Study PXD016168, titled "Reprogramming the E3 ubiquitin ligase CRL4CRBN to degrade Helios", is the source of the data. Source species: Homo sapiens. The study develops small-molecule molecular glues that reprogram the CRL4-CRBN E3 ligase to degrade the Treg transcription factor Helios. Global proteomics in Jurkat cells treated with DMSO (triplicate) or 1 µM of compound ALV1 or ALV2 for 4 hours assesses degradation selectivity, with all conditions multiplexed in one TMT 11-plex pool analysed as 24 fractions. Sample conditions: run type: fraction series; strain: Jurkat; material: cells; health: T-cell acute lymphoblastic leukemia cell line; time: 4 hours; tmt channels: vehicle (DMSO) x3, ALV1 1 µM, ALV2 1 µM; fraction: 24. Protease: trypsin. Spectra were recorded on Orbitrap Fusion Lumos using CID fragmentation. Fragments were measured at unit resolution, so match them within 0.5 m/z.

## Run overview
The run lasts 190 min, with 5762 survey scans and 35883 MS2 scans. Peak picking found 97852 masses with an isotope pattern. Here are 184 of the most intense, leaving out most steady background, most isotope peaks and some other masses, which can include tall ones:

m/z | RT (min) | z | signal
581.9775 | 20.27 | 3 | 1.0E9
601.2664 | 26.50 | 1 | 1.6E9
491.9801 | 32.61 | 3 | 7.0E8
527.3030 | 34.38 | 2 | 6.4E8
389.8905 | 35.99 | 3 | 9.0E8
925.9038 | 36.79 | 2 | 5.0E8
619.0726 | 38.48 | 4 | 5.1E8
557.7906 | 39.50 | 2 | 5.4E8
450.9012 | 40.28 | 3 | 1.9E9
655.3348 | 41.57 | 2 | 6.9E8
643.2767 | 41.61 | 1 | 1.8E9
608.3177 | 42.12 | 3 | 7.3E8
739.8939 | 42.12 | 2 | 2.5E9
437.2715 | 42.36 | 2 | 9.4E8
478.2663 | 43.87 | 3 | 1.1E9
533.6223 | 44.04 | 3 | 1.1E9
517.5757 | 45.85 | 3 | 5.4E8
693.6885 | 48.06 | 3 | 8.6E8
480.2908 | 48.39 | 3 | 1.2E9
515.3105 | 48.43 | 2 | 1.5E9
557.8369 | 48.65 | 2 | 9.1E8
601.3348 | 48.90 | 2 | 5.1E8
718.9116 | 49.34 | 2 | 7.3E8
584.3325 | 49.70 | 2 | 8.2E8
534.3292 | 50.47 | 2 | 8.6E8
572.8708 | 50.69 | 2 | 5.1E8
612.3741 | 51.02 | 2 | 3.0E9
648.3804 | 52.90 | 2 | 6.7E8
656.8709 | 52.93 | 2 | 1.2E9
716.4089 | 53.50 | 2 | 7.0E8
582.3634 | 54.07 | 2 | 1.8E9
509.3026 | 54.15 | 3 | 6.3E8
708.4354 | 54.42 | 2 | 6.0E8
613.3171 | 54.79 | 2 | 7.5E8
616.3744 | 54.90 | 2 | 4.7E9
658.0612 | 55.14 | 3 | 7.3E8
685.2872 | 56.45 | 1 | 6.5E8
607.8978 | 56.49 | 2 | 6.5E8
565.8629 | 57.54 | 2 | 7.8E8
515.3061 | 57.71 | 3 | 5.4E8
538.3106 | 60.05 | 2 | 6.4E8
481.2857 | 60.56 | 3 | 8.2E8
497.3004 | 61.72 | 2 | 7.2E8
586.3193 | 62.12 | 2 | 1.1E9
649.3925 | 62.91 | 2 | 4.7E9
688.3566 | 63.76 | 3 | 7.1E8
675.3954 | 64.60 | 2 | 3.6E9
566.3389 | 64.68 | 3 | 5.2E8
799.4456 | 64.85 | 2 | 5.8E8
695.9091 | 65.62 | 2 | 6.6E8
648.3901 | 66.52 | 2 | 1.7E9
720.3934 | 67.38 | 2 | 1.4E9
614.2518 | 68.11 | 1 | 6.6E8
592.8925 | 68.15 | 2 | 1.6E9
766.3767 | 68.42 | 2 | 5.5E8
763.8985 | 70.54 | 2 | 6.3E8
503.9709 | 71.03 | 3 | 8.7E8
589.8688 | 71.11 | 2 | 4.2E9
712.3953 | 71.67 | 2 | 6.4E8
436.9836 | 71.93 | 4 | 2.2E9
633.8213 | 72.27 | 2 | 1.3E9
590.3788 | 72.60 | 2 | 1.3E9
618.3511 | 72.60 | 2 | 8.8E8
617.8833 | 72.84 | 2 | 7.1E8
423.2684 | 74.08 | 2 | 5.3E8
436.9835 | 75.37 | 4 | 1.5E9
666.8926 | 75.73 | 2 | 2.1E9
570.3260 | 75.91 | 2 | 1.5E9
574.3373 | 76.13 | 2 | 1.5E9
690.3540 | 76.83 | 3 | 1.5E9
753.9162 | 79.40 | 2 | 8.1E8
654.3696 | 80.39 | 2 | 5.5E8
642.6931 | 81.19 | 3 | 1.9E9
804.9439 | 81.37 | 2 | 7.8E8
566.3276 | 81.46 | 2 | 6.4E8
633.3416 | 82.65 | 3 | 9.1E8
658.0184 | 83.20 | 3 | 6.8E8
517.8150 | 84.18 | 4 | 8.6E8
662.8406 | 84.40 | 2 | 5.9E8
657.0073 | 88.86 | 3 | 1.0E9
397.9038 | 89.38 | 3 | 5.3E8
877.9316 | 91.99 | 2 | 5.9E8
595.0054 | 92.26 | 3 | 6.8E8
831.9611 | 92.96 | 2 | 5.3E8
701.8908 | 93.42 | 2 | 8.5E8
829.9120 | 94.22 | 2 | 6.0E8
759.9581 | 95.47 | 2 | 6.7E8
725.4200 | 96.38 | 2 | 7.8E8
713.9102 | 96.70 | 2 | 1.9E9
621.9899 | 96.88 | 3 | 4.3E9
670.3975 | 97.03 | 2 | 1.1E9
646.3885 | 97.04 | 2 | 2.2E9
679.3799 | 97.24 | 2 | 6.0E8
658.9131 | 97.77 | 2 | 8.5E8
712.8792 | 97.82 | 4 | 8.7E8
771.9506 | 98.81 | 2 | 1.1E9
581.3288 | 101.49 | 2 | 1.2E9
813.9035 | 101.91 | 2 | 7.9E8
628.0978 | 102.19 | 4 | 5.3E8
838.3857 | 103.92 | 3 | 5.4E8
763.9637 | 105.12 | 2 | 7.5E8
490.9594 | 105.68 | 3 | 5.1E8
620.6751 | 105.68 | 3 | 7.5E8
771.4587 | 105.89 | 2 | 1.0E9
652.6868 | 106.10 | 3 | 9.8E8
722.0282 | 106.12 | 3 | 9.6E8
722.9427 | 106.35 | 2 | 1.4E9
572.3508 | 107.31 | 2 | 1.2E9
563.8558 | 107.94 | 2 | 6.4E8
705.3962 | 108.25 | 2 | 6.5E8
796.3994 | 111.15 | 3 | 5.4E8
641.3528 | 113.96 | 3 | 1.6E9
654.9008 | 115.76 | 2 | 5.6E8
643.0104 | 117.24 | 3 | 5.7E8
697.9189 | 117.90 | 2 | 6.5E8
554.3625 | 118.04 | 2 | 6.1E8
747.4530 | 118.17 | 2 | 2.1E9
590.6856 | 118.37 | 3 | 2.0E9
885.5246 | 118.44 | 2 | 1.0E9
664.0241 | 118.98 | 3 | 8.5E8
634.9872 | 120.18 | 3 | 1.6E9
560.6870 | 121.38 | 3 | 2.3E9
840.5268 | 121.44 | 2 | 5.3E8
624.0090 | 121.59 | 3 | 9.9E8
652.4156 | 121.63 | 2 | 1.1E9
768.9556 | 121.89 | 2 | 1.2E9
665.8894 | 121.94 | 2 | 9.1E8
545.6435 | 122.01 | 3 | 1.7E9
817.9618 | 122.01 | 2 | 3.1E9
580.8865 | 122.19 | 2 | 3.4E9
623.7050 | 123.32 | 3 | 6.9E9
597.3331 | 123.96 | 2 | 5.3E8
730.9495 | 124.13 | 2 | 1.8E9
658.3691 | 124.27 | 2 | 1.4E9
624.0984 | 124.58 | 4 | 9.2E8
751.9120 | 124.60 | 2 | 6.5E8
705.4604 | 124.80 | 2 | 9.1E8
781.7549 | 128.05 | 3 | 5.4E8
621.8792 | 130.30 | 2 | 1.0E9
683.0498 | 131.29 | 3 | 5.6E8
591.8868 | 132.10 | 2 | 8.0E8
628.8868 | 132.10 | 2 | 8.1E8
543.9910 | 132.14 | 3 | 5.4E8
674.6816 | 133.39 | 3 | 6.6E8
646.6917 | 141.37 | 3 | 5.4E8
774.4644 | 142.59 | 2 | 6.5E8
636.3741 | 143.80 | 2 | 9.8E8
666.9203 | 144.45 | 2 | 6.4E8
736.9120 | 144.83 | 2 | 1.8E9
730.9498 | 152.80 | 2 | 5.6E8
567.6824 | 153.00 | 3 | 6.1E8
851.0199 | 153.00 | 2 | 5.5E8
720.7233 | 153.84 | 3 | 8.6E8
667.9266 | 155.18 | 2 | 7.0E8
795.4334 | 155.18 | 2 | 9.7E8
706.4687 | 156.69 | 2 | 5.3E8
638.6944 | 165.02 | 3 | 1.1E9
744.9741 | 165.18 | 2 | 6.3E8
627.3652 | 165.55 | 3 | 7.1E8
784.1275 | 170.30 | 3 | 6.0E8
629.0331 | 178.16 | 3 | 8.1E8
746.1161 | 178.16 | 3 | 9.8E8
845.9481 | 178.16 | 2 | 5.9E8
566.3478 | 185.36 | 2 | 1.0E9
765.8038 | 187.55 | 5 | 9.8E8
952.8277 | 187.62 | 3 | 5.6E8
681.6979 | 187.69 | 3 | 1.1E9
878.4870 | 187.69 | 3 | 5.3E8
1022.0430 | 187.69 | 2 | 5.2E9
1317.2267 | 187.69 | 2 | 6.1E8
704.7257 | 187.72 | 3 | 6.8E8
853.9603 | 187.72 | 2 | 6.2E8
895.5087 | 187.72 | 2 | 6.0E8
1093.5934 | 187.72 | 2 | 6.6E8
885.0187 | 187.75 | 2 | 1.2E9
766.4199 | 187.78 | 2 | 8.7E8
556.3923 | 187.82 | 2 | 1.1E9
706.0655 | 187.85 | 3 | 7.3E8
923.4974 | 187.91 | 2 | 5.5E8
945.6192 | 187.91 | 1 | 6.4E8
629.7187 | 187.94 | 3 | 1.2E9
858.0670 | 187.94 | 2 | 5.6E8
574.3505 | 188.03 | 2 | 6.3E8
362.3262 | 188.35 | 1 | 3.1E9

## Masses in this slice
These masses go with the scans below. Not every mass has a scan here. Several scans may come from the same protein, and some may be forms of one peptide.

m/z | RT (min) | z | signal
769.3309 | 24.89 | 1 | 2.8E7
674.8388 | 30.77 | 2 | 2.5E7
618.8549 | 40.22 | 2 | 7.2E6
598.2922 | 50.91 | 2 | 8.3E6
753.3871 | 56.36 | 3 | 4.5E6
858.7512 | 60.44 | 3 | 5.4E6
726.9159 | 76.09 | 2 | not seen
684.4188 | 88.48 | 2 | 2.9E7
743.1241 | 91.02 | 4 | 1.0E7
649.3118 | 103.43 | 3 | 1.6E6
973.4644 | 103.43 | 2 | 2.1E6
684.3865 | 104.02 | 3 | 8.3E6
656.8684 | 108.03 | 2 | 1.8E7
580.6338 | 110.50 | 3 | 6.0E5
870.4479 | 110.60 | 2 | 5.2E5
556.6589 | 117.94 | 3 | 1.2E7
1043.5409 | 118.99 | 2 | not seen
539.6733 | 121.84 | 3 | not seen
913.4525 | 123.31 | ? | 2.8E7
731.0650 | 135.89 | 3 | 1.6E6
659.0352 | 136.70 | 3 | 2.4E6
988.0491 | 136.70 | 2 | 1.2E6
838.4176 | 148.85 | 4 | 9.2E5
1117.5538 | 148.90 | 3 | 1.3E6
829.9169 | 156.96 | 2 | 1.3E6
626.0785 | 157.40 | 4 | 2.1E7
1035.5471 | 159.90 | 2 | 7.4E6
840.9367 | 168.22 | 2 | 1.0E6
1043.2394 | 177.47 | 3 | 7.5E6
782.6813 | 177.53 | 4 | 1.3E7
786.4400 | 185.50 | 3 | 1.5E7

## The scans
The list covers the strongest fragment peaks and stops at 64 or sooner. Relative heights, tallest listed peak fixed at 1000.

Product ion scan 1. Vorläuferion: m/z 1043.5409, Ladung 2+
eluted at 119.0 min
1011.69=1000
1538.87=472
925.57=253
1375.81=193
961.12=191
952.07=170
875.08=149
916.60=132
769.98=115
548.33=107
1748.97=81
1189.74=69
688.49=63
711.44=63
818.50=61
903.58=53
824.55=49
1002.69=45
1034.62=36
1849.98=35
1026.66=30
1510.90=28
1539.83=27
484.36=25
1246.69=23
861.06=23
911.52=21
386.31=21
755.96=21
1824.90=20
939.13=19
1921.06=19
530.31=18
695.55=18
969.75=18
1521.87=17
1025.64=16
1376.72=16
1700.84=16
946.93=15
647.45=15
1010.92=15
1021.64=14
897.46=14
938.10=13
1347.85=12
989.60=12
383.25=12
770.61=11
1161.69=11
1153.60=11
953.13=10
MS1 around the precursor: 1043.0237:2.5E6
Putative peptide: (tmt)-RPVLETTYGEYPLTAM(ox)
Posterior probability: 0.99
From: WD repeat-containing protein 74 (WDR74, Q6RFH5)
Peaks accounted for:
b1	386.31
y5	548.33
b10++	688.49
b4	695.55
y6	711.44
b11++	769.98
b12++	818.50
b5	824.55
b13++	875.08
b14-H2O++	916.60
b6	925.57
b15-H2O++	952.07
b15++	961.12
b7	1026.66
prec-H2O++	1034.62
b8	1189.74
b9	1246.69
b10	1375.81
b10 isotope	1376.72
a11	1510.90
b11-NH3	1521.87
b11	1538.87
b11 isotope	1539.83
b13	1748.97
b14	1849.98
b15	1921.06

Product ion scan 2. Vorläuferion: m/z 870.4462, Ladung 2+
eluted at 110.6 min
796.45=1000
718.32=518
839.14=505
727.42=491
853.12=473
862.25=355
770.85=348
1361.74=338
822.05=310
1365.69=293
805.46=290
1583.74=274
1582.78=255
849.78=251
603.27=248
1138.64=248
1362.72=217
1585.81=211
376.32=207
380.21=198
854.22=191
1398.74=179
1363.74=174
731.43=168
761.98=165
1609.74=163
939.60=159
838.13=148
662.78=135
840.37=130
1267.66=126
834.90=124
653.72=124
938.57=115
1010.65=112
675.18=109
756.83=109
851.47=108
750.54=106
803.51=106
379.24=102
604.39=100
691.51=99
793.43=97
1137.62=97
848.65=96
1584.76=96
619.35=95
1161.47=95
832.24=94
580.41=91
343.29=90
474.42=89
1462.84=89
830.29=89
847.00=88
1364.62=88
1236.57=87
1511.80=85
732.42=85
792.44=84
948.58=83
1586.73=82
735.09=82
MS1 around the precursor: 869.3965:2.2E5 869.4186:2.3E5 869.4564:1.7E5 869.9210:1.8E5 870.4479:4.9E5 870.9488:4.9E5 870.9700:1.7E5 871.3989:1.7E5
Putative peptide: (tmt)-LMEQASC(cam)WEK(tmt)
Posterior probability: 0.90
From: Histone acetyltransferase KAT6B (KAT6B, Q8WYB5)
Peaks accounted for:
b1	343.29
y1	376.32
b2	474.42
b3	603.27
b3 isotope	604.39
y3	691.51
b4	731.43
b4 isotope	732.42
y4	851.47
y5	938.57
y7	1137.62

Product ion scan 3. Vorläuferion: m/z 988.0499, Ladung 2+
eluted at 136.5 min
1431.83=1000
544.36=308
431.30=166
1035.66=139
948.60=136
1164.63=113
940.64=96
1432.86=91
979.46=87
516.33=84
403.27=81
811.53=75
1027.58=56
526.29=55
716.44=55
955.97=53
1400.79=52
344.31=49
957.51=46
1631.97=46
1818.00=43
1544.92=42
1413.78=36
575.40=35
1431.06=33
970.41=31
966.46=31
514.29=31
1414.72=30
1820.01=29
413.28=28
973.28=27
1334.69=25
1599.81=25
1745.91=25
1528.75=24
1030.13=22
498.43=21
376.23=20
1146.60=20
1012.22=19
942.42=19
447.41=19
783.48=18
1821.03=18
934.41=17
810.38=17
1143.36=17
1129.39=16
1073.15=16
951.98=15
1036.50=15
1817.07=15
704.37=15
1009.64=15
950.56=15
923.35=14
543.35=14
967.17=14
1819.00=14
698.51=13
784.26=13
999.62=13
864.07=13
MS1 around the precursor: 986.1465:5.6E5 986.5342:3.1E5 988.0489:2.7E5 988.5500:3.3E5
Putative peptide: (tmt)-NSIPGIESPFEQAK(tmt)
Posterior probability: 0.99
From: X-ray repair cross-complementing protein 5 (XRCC5, P13010)
Peaks accounted for:
b1	344.31
y1	376.23
a2	403.27
b2-H2O	413.28
b2	431.30
y2	447.41
a3	516.33
b3-H2O	526.29
b3	544.36
y3	575.40
b5	698.51
y11++	716.44
b6	811.53
b7	940.64
y6	948.60
b8-H2O	1009.64
b8	1027.58
y7	1035.66
y7 isotope	1036.50
y8-H2O	1146.60
y8	1164.63
y10	1334.69
b11	1400.79
y11-H2O	1413.78
y11	1431.83
y11 isotope	1432.86
b12	1528.75
y12	1544.92
b13	1599.81
y13	1631.97

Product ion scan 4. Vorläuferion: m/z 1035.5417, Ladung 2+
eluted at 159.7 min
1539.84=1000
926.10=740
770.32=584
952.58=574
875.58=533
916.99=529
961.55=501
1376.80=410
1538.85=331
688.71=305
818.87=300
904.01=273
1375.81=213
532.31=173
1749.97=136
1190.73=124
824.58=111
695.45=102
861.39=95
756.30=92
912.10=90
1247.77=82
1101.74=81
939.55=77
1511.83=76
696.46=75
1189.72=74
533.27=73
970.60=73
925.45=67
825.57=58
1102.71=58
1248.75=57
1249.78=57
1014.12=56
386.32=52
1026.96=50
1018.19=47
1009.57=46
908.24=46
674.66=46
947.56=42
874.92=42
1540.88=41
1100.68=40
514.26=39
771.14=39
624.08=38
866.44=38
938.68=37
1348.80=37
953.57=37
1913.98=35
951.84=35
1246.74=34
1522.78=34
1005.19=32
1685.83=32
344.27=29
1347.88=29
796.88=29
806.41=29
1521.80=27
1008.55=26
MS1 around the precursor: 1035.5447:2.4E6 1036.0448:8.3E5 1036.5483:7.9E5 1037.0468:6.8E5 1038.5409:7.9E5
Relative to scan 1, this peptide measures about 16.00 Da lighter. Recurring here: scan 1's b5, b8, b9, b10, b10++, b11, b11++ and b12++. Shifted by that mass: scan 1's y5 to 532.31.
Putative peptide: (tmt)-RPVLETTYGEYPLTAM
Posterior probability: 0.98
From: WD repeat-containing protein 74 (WDR74, Q6RFH5)
Peaks accounted for:
b1	386.32
y5-H2O	514.26
y5	532.31
y5 isotope	533.27
b10++	688.71
y6 or b4	695.45
b11++	770.32
y7-H2O	806.41
b12++	818.87
b5	824.58
b5 isotope	825.57
b7-H2O	1008.55
b7-NH3	1009.57
b8	1189.72
b9	1246.74
a10	1347.88
b10	1375.81
b11-NH3	1521.80
b11	1538.85

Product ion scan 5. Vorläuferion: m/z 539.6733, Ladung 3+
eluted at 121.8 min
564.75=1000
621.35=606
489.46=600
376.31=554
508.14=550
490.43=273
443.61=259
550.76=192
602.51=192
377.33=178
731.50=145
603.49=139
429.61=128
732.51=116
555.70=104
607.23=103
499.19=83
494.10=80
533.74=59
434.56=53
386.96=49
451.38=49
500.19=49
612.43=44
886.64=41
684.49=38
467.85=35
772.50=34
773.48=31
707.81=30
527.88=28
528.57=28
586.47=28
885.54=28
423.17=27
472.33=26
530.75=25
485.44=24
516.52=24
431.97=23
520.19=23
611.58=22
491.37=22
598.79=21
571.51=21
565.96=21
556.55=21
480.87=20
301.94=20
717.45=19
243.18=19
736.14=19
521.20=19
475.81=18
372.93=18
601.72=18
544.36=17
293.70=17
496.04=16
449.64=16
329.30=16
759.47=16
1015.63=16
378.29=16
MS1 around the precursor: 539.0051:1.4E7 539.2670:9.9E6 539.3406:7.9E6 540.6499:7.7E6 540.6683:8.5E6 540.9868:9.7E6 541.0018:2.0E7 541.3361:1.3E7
Putative peptide: (tmt)-FPQ(deam)IGELILK(tmt)
Posterior probability: 0.80
Other contenders: (tmt)-FPQ(deam)IGLEILK(tmt) (0.10)
Two adjacent residues could be the other way round.
From: Pre-mRNA-splicing factor CWC22 homolog (CWC22, Q9HCG8), if the peptide is right
Fragments explained for the leading candidate:
y1	376.31
y6++	451.38
y2	489.46
y7++	508.14
b8++	564.75
b3-NH3	586.47
y3	602.51
b9++ or y9++	621.35
b6-NH3	885.54
b7	1015.63

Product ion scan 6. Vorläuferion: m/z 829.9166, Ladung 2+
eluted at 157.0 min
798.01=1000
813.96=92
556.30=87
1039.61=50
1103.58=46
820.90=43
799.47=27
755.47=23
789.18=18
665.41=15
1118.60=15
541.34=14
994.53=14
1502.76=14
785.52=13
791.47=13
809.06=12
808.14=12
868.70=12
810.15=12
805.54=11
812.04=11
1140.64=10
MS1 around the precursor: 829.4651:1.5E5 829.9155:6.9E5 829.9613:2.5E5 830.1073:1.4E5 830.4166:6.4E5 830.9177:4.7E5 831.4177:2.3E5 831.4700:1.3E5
Putative peptide: (tmt)-QC(cam)M(ox)PLLDFSFR
Posterior probability: 0.60
Other contenders: something else (0.40)
From: Fanconi anemia group D2 protein (FANCD2, Q9BXW9), if the peptide is right
Peaks accounted for:
y4	556.30
prec-H2O++	820.90
b7	1103.58

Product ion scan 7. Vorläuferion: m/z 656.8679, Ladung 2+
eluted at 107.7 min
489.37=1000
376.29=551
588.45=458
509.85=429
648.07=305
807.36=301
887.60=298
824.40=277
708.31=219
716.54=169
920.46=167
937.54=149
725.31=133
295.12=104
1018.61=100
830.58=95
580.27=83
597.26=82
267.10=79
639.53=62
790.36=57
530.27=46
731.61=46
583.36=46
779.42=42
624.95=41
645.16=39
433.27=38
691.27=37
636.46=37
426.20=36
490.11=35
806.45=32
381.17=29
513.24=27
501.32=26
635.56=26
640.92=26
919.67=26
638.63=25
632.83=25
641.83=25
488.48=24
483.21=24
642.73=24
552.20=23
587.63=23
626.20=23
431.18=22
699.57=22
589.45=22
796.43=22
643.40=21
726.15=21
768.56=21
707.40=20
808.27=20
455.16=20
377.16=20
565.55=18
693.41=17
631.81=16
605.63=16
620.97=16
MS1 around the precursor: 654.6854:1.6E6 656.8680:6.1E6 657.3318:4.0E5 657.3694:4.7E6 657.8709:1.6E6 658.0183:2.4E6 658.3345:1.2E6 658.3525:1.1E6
Putative peptide: FFMGNQVLK(tmt)
Posterior probability: 0.99
From: X-ray repair cross-complementing protein 5 (XRCC5, P13010)
Peaks accounted for:
a2	267.10
b2	295.12
y1	376.29
y1 isotope	377.16
b3	426.20
b4	483.21
y2	489.37
y7++	509.85
b5-NH3	580.27
y8++	583.36
y3	588.45
y3 isotope	589.45
b5	597.26
prec-H2O++	648.07
y4-NH3	699.57
b6-H2O	707.40
b6-NH3	708.31
y4	716.54
b6	725.31
b6 isotope	726.15
a7	796.43
b7-H2O	806.45
b7-NH3	807.36
b7-NH3 isotope	808.27
b7	824.40
y5	830.58
y6	887.60
b8-NH3	920.46
b8	937.54
y7	1018.61

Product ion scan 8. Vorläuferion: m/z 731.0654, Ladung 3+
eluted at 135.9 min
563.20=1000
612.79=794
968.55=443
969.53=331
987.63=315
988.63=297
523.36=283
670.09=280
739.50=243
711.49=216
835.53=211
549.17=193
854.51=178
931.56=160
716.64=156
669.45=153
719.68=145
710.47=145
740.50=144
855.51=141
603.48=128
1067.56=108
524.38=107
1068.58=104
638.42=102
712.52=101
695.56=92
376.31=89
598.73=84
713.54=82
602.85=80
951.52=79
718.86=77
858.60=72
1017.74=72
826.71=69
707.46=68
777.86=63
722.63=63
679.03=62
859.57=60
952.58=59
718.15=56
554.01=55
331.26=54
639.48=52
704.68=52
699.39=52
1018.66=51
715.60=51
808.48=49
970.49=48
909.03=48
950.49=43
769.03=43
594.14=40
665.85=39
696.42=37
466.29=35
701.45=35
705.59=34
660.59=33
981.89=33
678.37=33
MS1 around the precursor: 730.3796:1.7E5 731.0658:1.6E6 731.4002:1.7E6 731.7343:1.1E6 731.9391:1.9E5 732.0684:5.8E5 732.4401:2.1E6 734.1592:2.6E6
Putative peptide: (tmt)-TPALVFEHVNN(deam)TDFK(tmt)
Posterior probability: 0.90
Other contenders: (tmt)-TPALVFEHVN(deam)NTDFK(tmt) (0.10)
Positional isomers that this scan does not fully resolve.
From: Casein kinase II subunit alpha (CSNK2A1, P68400) (or a close relative)
Fragments explained for the leading candidate:
b1	331.26
y1	376.31
y2	523.36
y2 isotope	524.38
b8++	563.20
y8++	602.85
b9++	612.79
y3	638.42
y3 isotope	639.48
b10++	669.45
b5	711.49
b5 isotope	712.52
y4	739.50
y4 isotope	740.50
y5	854.51
b6	858.60
y6-H2O	950.49
y6-NH3	951.52
y6-NH3 isotope	952.58
y6	968.55
y6 isotope	969.53
b7	987.63
y7	1067.56

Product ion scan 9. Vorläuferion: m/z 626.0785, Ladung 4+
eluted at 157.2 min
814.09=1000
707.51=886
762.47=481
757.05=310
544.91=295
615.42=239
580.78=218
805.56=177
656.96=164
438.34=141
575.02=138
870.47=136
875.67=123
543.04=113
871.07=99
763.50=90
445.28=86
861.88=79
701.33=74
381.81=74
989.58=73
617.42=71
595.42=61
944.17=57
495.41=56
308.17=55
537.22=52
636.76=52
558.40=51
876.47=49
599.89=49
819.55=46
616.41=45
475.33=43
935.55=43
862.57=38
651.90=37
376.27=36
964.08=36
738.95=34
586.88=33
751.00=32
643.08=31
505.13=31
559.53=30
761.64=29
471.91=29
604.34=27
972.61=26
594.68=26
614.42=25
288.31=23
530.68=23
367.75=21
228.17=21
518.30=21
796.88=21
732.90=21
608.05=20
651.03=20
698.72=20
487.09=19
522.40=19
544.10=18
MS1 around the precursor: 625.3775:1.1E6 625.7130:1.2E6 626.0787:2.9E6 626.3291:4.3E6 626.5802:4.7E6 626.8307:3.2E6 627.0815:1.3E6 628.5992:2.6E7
Putative peptide: (tmt)-SQLGFLNVTNYC(cam)HLAHELR
Posterior probability: 0.99
From: DDB1- and CUL4-associated factor 4 (DCAF4, Q8WV16)
Peaks accounted for:
y2	288.31
b2	445.28
y8++	518.30
y13+++	543.04
b8++	544.91
b3	558.40
y14+++	580.78
b9++	595.42
y9++	599.89
b4	615.42
b4 isotope	616.41
y10++	656.96
y11++	707.51
y12++	757.05
b5	762.47
b5 isotope	763.50
y13++ or b12++	814.09
y14++	870.47
y7 or b6	875.67
y15++	944.17
b7	989.58

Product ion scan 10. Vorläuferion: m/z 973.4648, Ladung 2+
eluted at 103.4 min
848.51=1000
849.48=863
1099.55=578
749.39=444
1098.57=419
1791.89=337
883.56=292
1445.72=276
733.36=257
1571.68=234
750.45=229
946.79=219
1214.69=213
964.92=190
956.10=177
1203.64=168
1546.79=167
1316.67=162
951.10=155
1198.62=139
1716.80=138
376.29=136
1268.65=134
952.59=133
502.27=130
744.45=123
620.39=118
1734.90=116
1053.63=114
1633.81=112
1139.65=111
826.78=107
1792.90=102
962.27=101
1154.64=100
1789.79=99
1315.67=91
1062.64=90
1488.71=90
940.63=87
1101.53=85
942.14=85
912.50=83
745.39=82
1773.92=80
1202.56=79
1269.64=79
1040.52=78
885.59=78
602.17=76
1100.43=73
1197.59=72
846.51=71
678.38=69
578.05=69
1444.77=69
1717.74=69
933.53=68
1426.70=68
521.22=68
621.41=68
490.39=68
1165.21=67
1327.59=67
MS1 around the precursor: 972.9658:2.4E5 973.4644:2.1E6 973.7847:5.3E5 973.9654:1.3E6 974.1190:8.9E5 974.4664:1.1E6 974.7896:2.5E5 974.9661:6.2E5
Putative peptide: (tmt)-C(cam)MVEVPQELETSTGH
Posterior probability: 0.99
From: Leucine-rich repeat flightless-interacting protein 1 (LRRFIP1, Q32MZ4)
Peaks accounted for:
y5	502.27
b2	521.22
b3-H2O	602.17
b3	620.39
y7	744.45
b4	749.39
b4 isotope	750.45
b5	848.51
y10	1098.57
y11	1197.59
b8	1202.56
b9	1315.67
b10-H2O	1426.70
b10	1444.77
b13-NH3	1716.80
b13-NH3 isotope	1717.74
b14-NH3	1773.92

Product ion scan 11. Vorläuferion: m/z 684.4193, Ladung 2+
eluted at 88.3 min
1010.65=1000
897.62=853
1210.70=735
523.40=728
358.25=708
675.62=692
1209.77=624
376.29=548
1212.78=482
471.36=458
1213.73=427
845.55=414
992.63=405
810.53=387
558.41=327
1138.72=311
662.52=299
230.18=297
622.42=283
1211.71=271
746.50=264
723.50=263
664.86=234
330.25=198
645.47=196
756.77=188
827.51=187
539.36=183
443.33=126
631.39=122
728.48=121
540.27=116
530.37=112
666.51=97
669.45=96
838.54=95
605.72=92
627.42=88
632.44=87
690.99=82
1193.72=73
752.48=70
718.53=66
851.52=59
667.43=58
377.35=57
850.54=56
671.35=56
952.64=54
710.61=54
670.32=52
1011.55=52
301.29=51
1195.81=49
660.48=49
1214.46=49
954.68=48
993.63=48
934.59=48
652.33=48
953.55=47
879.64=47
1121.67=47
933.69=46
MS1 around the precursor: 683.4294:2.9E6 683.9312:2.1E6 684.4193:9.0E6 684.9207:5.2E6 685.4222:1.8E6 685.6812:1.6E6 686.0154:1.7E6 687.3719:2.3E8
Putative peptide: (tmt)-QLSSTVFK(tmt)
Posterior probability: 0.99
From: Fanconi anemia group D2 protein (FANCD2, Q9BXW9)
Peaks accounted for:
a1	330.25
b1	358.25
y1	376.29
y1 isotope	377.35
a2	443.33
b2	471.36
y2	523.40
a3	530.37
b3	558.41
y3	622.42
b4-H2O	627.42
b4	645.47
prec-H2O++	675.62
a5	718.53
y4	723.50
b5-H2O	728.48
b5	746.50
y5	810.53
b6-H2O	827.51
b6	845.55
y6-H2O	879.64
y6	897.62
b7	992.63
y7	1010.65
y7 isotope	1011.55

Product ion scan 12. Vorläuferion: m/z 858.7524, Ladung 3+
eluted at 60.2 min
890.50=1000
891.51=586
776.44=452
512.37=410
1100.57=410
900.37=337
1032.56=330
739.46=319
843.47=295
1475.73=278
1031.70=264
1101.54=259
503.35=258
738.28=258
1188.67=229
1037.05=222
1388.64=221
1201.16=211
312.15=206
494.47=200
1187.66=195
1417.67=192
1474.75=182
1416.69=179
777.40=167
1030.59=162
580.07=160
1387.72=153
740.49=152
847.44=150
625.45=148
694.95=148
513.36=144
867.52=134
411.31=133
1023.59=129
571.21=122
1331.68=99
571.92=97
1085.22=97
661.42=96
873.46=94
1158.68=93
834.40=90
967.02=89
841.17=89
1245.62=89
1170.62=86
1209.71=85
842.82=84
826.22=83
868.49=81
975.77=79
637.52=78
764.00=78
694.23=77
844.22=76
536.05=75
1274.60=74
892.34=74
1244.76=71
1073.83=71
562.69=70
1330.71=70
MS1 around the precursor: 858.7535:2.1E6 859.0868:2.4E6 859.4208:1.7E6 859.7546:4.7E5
Putative peptide: (tmt)-GTDGTDNPLSGGDQYQNITVHR
Posterior probability: 0.99
From: X-ray repair cross-complementing protein 5 (XRCC5, P13010)
Peaks accounted for:
y2	312.15
y3	411.31
b8++ or y4-H2O	494.47
b3	503.35
y4	512.37
y4 isotope	513.36
y15+++	562.69
y9++	580.07
y5	625.45
y10++	637.52
b5	661.42
y12++	694.23
y13++	738.28
y6	739.46
y6 isotope	740.49
b14-H2O++	764.00
b6	776.44
b6 isotope	777.40
y7	867.52
y7 isotope	868.49
b7-NH3	873.46
b7	890.50
b7 isotope	891.51
y16++	900.37
b17++	975.77
y8	1030.59
b19-H2O++	1073.83
y20-H2O++	1085.22
b9	1100.57
b9 isotope	1101.54
y9	1158.68
b10-NH3	1170.62
b10	1187.66
b11	1244.76
y11	1330.71
y12	1387.72
b13	1416.69
b13 isotope	1417.67
y13	1474.75

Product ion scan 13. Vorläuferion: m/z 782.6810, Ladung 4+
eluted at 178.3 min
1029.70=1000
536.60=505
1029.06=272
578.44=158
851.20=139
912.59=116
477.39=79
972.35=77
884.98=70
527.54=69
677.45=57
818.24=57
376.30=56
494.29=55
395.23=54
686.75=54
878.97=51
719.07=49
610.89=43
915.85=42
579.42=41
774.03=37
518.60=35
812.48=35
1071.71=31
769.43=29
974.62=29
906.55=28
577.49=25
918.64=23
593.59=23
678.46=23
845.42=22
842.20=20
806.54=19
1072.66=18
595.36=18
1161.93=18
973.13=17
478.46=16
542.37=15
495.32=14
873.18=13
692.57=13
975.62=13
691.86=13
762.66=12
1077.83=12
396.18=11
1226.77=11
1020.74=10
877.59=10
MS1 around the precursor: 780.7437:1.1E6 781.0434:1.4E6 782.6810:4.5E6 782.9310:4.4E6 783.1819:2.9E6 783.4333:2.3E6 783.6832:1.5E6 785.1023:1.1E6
Putative peptide: (tmt)-EPLPPIQQHIWNM(ox)LNPPAEVTTK(tmt)
Posterior probability: 0.99
From: X-ray repair cross-complementing protein 5 (XRCC5, P13010)
Peaks accounted for:
y1	376.30
y2	477.39
y2 isotope	478.46
y8++	536.60
y3	578.44
y3 isotope	579.42
y4	677.45
y4 isotope	678.46
b12++	842.20
b13-H2O++	906.55
y7	974.62
y7 isotope	975.62
b15++	1029.06
y8	1071.71
y8 isotope	1072.66

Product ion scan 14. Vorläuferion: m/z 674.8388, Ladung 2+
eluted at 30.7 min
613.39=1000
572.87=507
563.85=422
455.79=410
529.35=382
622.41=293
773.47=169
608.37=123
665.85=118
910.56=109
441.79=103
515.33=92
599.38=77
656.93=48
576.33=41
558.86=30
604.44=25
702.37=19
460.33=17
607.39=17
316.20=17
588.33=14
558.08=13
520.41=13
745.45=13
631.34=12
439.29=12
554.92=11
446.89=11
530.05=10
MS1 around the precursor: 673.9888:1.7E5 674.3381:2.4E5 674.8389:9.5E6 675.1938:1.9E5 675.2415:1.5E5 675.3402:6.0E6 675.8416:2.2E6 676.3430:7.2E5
Putative peptide: (tmt)-TEQGGAHFSVS
Posterior probability: 0.99
From: X-ray repair cross-complementing protein 5 (XRCC5, P13010)
Peaks accounted for:
y4	439.29
b7++	455.79
b2	460.33
b8++	529.35
b9++	572.87
y5	576.33
b10++	622.41
prec-H2O++	665.85
b5	702.37
b6	773.47
b7	910.56

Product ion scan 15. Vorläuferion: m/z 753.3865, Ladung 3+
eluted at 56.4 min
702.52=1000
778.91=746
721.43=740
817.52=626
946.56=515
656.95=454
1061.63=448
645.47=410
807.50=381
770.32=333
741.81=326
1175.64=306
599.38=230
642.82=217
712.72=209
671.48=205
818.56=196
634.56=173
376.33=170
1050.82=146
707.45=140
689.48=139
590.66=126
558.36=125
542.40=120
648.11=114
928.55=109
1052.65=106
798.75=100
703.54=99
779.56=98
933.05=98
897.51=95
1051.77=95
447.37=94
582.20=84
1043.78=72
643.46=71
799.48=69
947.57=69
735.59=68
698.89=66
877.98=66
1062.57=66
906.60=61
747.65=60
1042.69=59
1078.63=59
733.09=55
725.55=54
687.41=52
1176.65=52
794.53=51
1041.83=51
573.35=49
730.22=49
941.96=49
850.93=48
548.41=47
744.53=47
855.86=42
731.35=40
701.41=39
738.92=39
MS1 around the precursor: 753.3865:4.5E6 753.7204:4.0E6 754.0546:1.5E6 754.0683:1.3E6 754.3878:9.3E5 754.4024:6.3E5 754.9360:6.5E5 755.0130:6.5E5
Putative peptide: (tmt)-AQEIFQDNHEDGPTAK(tmt)
Posterior probability: 0.99
From: X-ray repair cross-complementing protein 5 (XRCC5, P13010)
Peaks accounted for:
y1	376.33
y2	447.37
y8++	542.40
y3	548.41
b3	558.36
y9++	599.38
a4	643.46
y4	645.47
b9-H2O++ or y10-H2O++	648.11
y10++ or b9++	656.95
b4	671.48
y5	702.52
y5 isotope	703.54
b11++	778.91
y12++	794.53
y6-H2O	799.48
b12++	807.50
y6	817.52
y13++	850.93
b13++	855.86
b14-H2O++	897.51
b6-H2O or y7-H2O	928.55
b15-H2O++	933.05
b15++	941.96
y7 or b6	946.56
b7	1061.63
b7 isotope	1062.57
b8	1175.64
b8 isotope	1176.65

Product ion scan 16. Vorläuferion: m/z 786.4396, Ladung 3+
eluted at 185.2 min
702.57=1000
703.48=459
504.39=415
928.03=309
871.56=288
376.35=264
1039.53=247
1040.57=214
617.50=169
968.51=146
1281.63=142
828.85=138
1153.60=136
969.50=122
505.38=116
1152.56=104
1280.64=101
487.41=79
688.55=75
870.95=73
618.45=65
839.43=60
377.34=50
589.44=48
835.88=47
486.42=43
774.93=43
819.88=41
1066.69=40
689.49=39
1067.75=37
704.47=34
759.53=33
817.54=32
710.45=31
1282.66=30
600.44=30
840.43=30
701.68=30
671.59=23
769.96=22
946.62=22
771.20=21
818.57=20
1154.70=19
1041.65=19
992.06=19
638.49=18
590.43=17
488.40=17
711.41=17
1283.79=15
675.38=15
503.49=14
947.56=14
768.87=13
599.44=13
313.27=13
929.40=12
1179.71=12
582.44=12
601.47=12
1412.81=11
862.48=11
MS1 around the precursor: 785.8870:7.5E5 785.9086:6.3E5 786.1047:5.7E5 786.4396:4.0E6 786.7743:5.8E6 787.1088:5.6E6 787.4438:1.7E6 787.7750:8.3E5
Putative peptide: (tmt)-M(ox)LVIPPGLSEEEEALQK(tmt)
Posterior probability: 0.99
From: Negative elongation factor E (NELFE, P18615)
Peaks accounted for:
y1	376.35
y2-H2O	486.42
y2-NH3	487.41
y2-NH3 isotope	488.40
y2	504.39
y2 isotope	505.38
b3	589.44
b3 isotope	590.43
y3-NH3	600.44
y3-NH3 isotope	601.47
y3	617.50
y3 isotope	618.45
y4-NH3	671.59
y4	688.55
y4 isotope	689.49
b4	702.57
b4 isotope	703.48
y5	817.54
y5 isotope	818.57
y13++	828.85
b14++	870.95
y6	946.62
y6 isotope	947.56
b8	1066.69

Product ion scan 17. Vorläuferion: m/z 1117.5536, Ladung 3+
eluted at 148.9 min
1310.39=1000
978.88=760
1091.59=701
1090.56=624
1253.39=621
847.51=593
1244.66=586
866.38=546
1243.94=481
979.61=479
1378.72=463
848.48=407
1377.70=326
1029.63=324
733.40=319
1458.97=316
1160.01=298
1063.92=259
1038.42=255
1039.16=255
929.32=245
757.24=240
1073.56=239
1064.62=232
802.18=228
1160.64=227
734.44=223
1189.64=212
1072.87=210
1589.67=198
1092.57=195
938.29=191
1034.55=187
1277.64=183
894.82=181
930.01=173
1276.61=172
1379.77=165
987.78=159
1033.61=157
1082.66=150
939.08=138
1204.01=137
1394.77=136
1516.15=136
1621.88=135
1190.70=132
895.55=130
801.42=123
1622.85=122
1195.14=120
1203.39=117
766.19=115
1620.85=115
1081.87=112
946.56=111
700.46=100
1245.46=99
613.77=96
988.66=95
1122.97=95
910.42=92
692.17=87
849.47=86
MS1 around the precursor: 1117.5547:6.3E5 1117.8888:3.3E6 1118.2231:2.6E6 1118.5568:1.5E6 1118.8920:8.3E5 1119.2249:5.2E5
Putative peptide: (tmt)-TEQGGAHFSVSSLAEGSVTSVGSVNPAENFR
Posterior probability: 0.99
From: X-ray repair cross-complementing protein 5 (XRCC5, P13010)
Peaks accounted for:
y6	733.40
b13++	766.19
b14++	801.42
y7	847.51
y7 isotope	848.48
b15++	866.38
b7	910.42
b17++	938.29
y8	946.56
b18++	987.78
y9	1033.61
y10-NH3	1073.56
b20++	1081.87
y10	1090.56
y11	1189.64
y11 isotope	1190.70
b23++	1203.39
y12	1276.61
y13	1377.70
y16	1620.85
y16 isotope	1621.88

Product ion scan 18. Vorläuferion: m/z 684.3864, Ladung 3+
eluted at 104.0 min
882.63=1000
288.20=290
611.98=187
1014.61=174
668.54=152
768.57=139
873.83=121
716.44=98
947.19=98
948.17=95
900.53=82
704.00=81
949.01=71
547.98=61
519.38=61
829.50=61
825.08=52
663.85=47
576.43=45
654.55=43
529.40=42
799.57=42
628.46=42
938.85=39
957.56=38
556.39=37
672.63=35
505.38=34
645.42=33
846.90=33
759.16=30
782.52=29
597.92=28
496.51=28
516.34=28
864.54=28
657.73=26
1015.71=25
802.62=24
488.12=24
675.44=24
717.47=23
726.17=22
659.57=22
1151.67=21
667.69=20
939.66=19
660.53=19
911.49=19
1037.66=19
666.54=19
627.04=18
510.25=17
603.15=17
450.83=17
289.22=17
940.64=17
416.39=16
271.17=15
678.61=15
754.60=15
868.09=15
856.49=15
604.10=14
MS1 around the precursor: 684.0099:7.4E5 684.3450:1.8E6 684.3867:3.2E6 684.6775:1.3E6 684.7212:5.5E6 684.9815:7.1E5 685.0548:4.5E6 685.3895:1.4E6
Putative peptide: (tmt)-SVIVGNTHGQLAEIDLR
Posterior probability: 0.99
From: WD repeat-containing protein 74 (WDR74, Q6RFH5)
Peaks accounted for:
y2	288.20
y4	516.34
b8++	519.38
b3	529.40
b9++	547.98
y10++	576.43
b10++	611.98
b4	628.46
y5	645.42
b11++	668.54
b12++	704.00
y6	716.44
y6 isotope	717.47
b13++	768.57
b6-NH3	782.52
b6	799.57
b14++	825.08
y7	829.50
b15-H2O++ or b15-NH3++	873.83
b15++	882.63
b7	900.53
y8	957.56
y9	1014.61
y9 isotope	1015.71
b8	1037.66
y10	1151.67

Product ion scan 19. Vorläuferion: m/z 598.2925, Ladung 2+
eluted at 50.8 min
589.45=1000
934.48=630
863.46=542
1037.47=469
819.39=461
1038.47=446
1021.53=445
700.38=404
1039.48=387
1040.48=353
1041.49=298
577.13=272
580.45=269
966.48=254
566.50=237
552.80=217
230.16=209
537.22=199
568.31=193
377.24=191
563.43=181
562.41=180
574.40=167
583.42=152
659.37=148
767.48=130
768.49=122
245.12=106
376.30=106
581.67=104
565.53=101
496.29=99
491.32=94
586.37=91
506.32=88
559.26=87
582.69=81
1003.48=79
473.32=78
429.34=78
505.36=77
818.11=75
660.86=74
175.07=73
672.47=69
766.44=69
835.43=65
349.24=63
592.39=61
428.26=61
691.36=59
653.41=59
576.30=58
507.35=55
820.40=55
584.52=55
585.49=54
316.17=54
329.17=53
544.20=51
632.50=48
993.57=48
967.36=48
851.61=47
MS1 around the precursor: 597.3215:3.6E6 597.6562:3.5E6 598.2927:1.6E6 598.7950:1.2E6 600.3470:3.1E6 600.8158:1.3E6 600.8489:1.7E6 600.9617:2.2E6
Putative peptide: (tmt)-FC(cam)YYASR
Posterior probability: 0.99
From: E3 ubiquitin-protein ligase makorin-3 (MKRN3, Q13064)
Peaks accounted for:
y1	175.07
y2-NH3	245.12
y3-NH3	316.17
a1	349.24
b1	377.24
y4	496.29
b2	537.22
prec-H2O++	589.45
y5	659.37
a3	672.47
b3	700.38
y6	819.39
y6 isotope	820.40
a4	835.43
b4	863.46
b5	934.48
a6	993.57
b6-H2O	1003.48
b6	1021.53

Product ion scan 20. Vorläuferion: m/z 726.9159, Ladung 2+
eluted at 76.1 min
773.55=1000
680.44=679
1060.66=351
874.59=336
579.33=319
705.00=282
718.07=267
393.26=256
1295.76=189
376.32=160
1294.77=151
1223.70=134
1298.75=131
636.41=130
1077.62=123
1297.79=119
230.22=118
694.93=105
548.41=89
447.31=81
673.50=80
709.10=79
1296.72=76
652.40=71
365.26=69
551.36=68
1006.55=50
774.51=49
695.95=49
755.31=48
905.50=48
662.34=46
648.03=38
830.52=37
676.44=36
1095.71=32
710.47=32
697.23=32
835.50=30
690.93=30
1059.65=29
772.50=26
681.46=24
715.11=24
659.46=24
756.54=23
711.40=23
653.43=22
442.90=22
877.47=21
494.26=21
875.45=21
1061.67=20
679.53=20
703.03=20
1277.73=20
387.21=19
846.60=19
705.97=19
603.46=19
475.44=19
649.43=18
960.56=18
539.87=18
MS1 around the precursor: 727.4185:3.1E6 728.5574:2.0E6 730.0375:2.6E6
Putative peptide: (tmt)-YWTPQTAK(tmt)
Posterior probability: 0.99
From: EF-hand calcium-binding domain-containing protein 7 (EFCAB7, A8K855)
Peaks accounted for:
a1	365.26
y1	376.32
b1	393.26
y2	447.31
y3	548.41
a2	551.36
b2	579.33
a3	652.40
y4-NH3	659.46
b3-H2O	662.34
y4	676.44
b3	680.44
b3 isotope	681.46
prec-H2O++	718.07
y5	773.55
y5 isotope	774.51
y6	874.59
y6 isotope	875.45
b5	905.50
b6	1006.55
b7-H2O	1059.65
y7	1060.66
y7 isotope	1061.67
b7	1077.62

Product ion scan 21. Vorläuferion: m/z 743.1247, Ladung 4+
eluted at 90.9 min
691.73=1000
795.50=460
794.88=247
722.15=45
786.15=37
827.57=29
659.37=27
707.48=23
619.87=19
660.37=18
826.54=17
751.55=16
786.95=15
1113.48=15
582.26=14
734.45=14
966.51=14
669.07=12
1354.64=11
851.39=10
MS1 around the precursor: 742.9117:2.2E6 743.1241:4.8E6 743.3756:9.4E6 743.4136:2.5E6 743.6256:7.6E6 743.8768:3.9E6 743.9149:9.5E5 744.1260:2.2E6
Putative peptide: (tmt)-RIPVSQPGMADPHQLFDDTSSAQSR
Posterior probability: 0.90
From: Protein YIF1B (YIF1B, Q5BJH7)
Peaks accounted for:
b11++	691.73
b17+++	707.48
y14++	794.88
y12	1354.64

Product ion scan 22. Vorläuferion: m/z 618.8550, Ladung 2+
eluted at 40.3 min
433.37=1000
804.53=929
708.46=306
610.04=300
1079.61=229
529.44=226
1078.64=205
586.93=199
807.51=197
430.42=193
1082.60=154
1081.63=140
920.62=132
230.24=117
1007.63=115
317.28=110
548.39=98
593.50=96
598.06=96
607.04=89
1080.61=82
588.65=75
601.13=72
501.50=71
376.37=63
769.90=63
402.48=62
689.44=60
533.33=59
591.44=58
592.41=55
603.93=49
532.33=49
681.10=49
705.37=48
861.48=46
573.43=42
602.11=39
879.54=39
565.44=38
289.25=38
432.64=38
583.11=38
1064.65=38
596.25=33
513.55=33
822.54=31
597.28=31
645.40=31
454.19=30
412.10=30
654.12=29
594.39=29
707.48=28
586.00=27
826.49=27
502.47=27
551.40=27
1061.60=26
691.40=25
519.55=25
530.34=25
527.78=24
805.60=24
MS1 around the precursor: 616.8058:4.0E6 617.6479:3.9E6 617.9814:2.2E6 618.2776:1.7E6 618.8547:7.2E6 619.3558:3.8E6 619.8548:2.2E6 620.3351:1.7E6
Putative peptide: (tmt)-SLVC(cam)DGK(tmt)
Posterior probability: 0.99
From: Short transient receptor potential channel 4-associated protein (TRPC4AP, Q8TEL6)
Peaks accounted for:
a1	289.25
b1	317.28
y1	376.37
a2	402.48
b2	430.42
y2	433.37
a3	501.50
b3	529.44
y3	548.39
prec-H2O++	610.04
b4	689.44
y4-NH3	691.40
y4	708.46
b5	804.53
b5 isotope	805.60
y5	807.51
b6	861.48
y6	920.62

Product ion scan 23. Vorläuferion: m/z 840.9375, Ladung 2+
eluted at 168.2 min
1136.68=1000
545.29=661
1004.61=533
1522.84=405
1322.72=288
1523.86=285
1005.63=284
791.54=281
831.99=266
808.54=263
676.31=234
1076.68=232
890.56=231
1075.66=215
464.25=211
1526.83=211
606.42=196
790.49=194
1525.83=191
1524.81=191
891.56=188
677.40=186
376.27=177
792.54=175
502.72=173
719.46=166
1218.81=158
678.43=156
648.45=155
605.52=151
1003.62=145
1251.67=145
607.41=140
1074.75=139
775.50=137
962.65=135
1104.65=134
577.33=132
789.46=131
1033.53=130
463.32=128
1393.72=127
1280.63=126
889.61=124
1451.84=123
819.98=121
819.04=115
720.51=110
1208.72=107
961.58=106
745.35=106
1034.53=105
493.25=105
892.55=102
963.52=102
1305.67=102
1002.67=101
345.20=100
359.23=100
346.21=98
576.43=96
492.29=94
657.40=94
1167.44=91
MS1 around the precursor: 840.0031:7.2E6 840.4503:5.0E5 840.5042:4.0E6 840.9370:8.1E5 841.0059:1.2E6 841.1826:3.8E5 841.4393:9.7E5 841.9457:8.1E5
Putative peptide: (tmt)-EADMC(cam)PAYLLLR
Posterior probability: 0.95
From: Zinc finger SWIM domain-containing protein 3 (ZSWIM3, Q96MP5)
Peaks accounted for:
b1	359.23
b3	545.29
a4	648.45
b4	676.31
prec-H2O++	831.99
b7	1004.61
y8	1005.63
y9	1136.68
b8	1167.44
y10	1251.67
b9	1280.63
y11-NH3	1305.67
y11	1322.72
b10	1393.72

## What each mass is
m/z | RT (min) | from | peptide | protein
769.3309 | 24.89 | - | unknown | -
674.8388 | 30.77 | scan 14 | (tmt)-TEQGGAHFSVS | XRCC5
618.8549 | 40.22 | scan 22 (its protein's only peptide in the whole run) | (tmt)-SLVC(cam)DGK(tmt) | TRPC4AP (rests on one peptide)
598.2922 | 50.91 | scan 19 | (tmt)-FC(cam)YYASR | MKRN3
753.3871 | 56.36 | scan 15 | (tmt)-AQEIFQDNHEDGPTAK(tmt) | XRCC5
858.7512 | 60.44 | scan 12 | (tmt)-GTDGTDNPLSGGDQYQNITVHR | XRCC5
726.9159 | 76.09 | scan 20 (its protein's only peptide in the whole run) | (tmt)-YWTPQTAK(tmt) | EFCAB7 (rests on one peptide)
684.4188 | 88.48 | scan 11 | (tmt)-QLSSTVFK(tmt) | FANCD2
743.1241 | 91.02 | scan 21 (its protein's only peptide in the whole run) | (tmt)-RIPVSQPGMADPHQLFDDTSSAQSR | YIF1B (rests on one peptide)
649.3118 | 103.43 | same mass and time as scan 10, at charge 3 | (tmt)-C(cam)MVEVPQELETSTGH | LRRFIP1
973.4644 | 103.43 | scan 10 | (tmt)-C(cam)MVEVPQELETSTGH | LRRFIP1
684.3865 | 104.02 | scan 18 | (tmt)-SVIVGNTHGQLAEIDLR | WDR74
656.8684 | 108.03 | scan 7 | FFMGNQVLK(tmt) | XRCC5
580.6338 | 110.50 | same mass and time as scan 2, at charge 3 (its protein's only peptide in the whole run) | (tmt)-LMEQASC(cam)WEK(tmt) | KAT6B (rests on one peptide)
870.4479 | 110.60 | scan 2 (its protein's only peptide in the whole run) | (tmt)-LMEQASC(cam)WEK(tmt) | KAT6B (rests on one peptide)
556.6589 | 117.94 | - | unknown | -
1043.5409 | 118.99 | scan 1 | (tmt)-RPVLETTYGEYPLTAM(ox) | WDR74
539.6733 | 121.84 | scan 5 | (tmt)-FPQ(deam)IGELILK(tmt) (uncertain) | CWC22, if the peptide is right
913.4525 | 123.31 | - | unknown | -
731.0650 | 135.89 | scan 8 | (tmt)-TPALVFEHVNN(deam)TDFK(tmt) (site uncertain) | CSNK2A1 (or a close relative)
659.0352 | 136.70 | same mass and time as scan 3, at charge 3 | (tmt)-NSIPGIESPFEQAK(tmt) | XRCC5
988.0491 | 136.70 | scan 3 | (tmt)-NSIPGIESPFEQAK(tmt) | XRCC5
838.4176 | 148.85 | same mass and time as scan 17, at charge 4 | (tmt)-TEQGGAHFSVSSLAEGSVTSVGSVNPAENFR | XRCC5
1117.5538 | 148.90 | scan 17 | (tmt)-TEQGGAHFSVSSLAEGSVTSVGSVNPAENFR | XRCC5
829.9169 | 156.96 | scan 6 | (tmt)-QC(cam)M(ox)PLLDFSFR (uncertain) | FANCD2, if the peptide is right
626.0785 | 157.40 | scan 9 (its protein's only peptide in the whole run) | (tmt)-SQLGFLNVTNYC(cam)HLAHELR | DCAF4 (rests on one peptide)
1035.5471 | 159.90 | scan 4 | (tmt)-RPVLETTYGEYPLTAM | WDR74
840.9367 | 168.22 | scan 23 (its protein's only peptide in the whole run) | (tmt)-EADMC(cam)PAYLLLR | ZSWIM3 (rests on one peptide)
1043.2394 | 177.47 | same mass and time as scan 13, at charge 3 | (tmt)-EPLPPIQQHIWNM(ox)LNPPAEVTTK(tmt) | XRCC5
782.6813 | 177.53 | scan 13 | (tmt)-EPLPPIQQHIWNM(ox)LNPPAEVTTK(tmt) | XRCC5
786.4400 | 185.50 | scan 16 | (tmt)-M(ox)LVIPPGLSEEEEALQK(tmt) | NELFE

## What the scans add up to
- Scans 1, 4 and 18: 2 peptides of WD repeat-containing protein 74 (WDR74, Q6RFH5). These scans cover residues 218-233 and 241-257 of its 385 residues.
- Scans 3, 7, 12, 13, 14, 15 and 17: 7 peptides of X-ray repair cross-complementing protein 5 (XRCC5, P13010). These scans cover residues 22-35, 60-81, 355-363, 503-525, 550-565 and 569-599 of its 732 residues.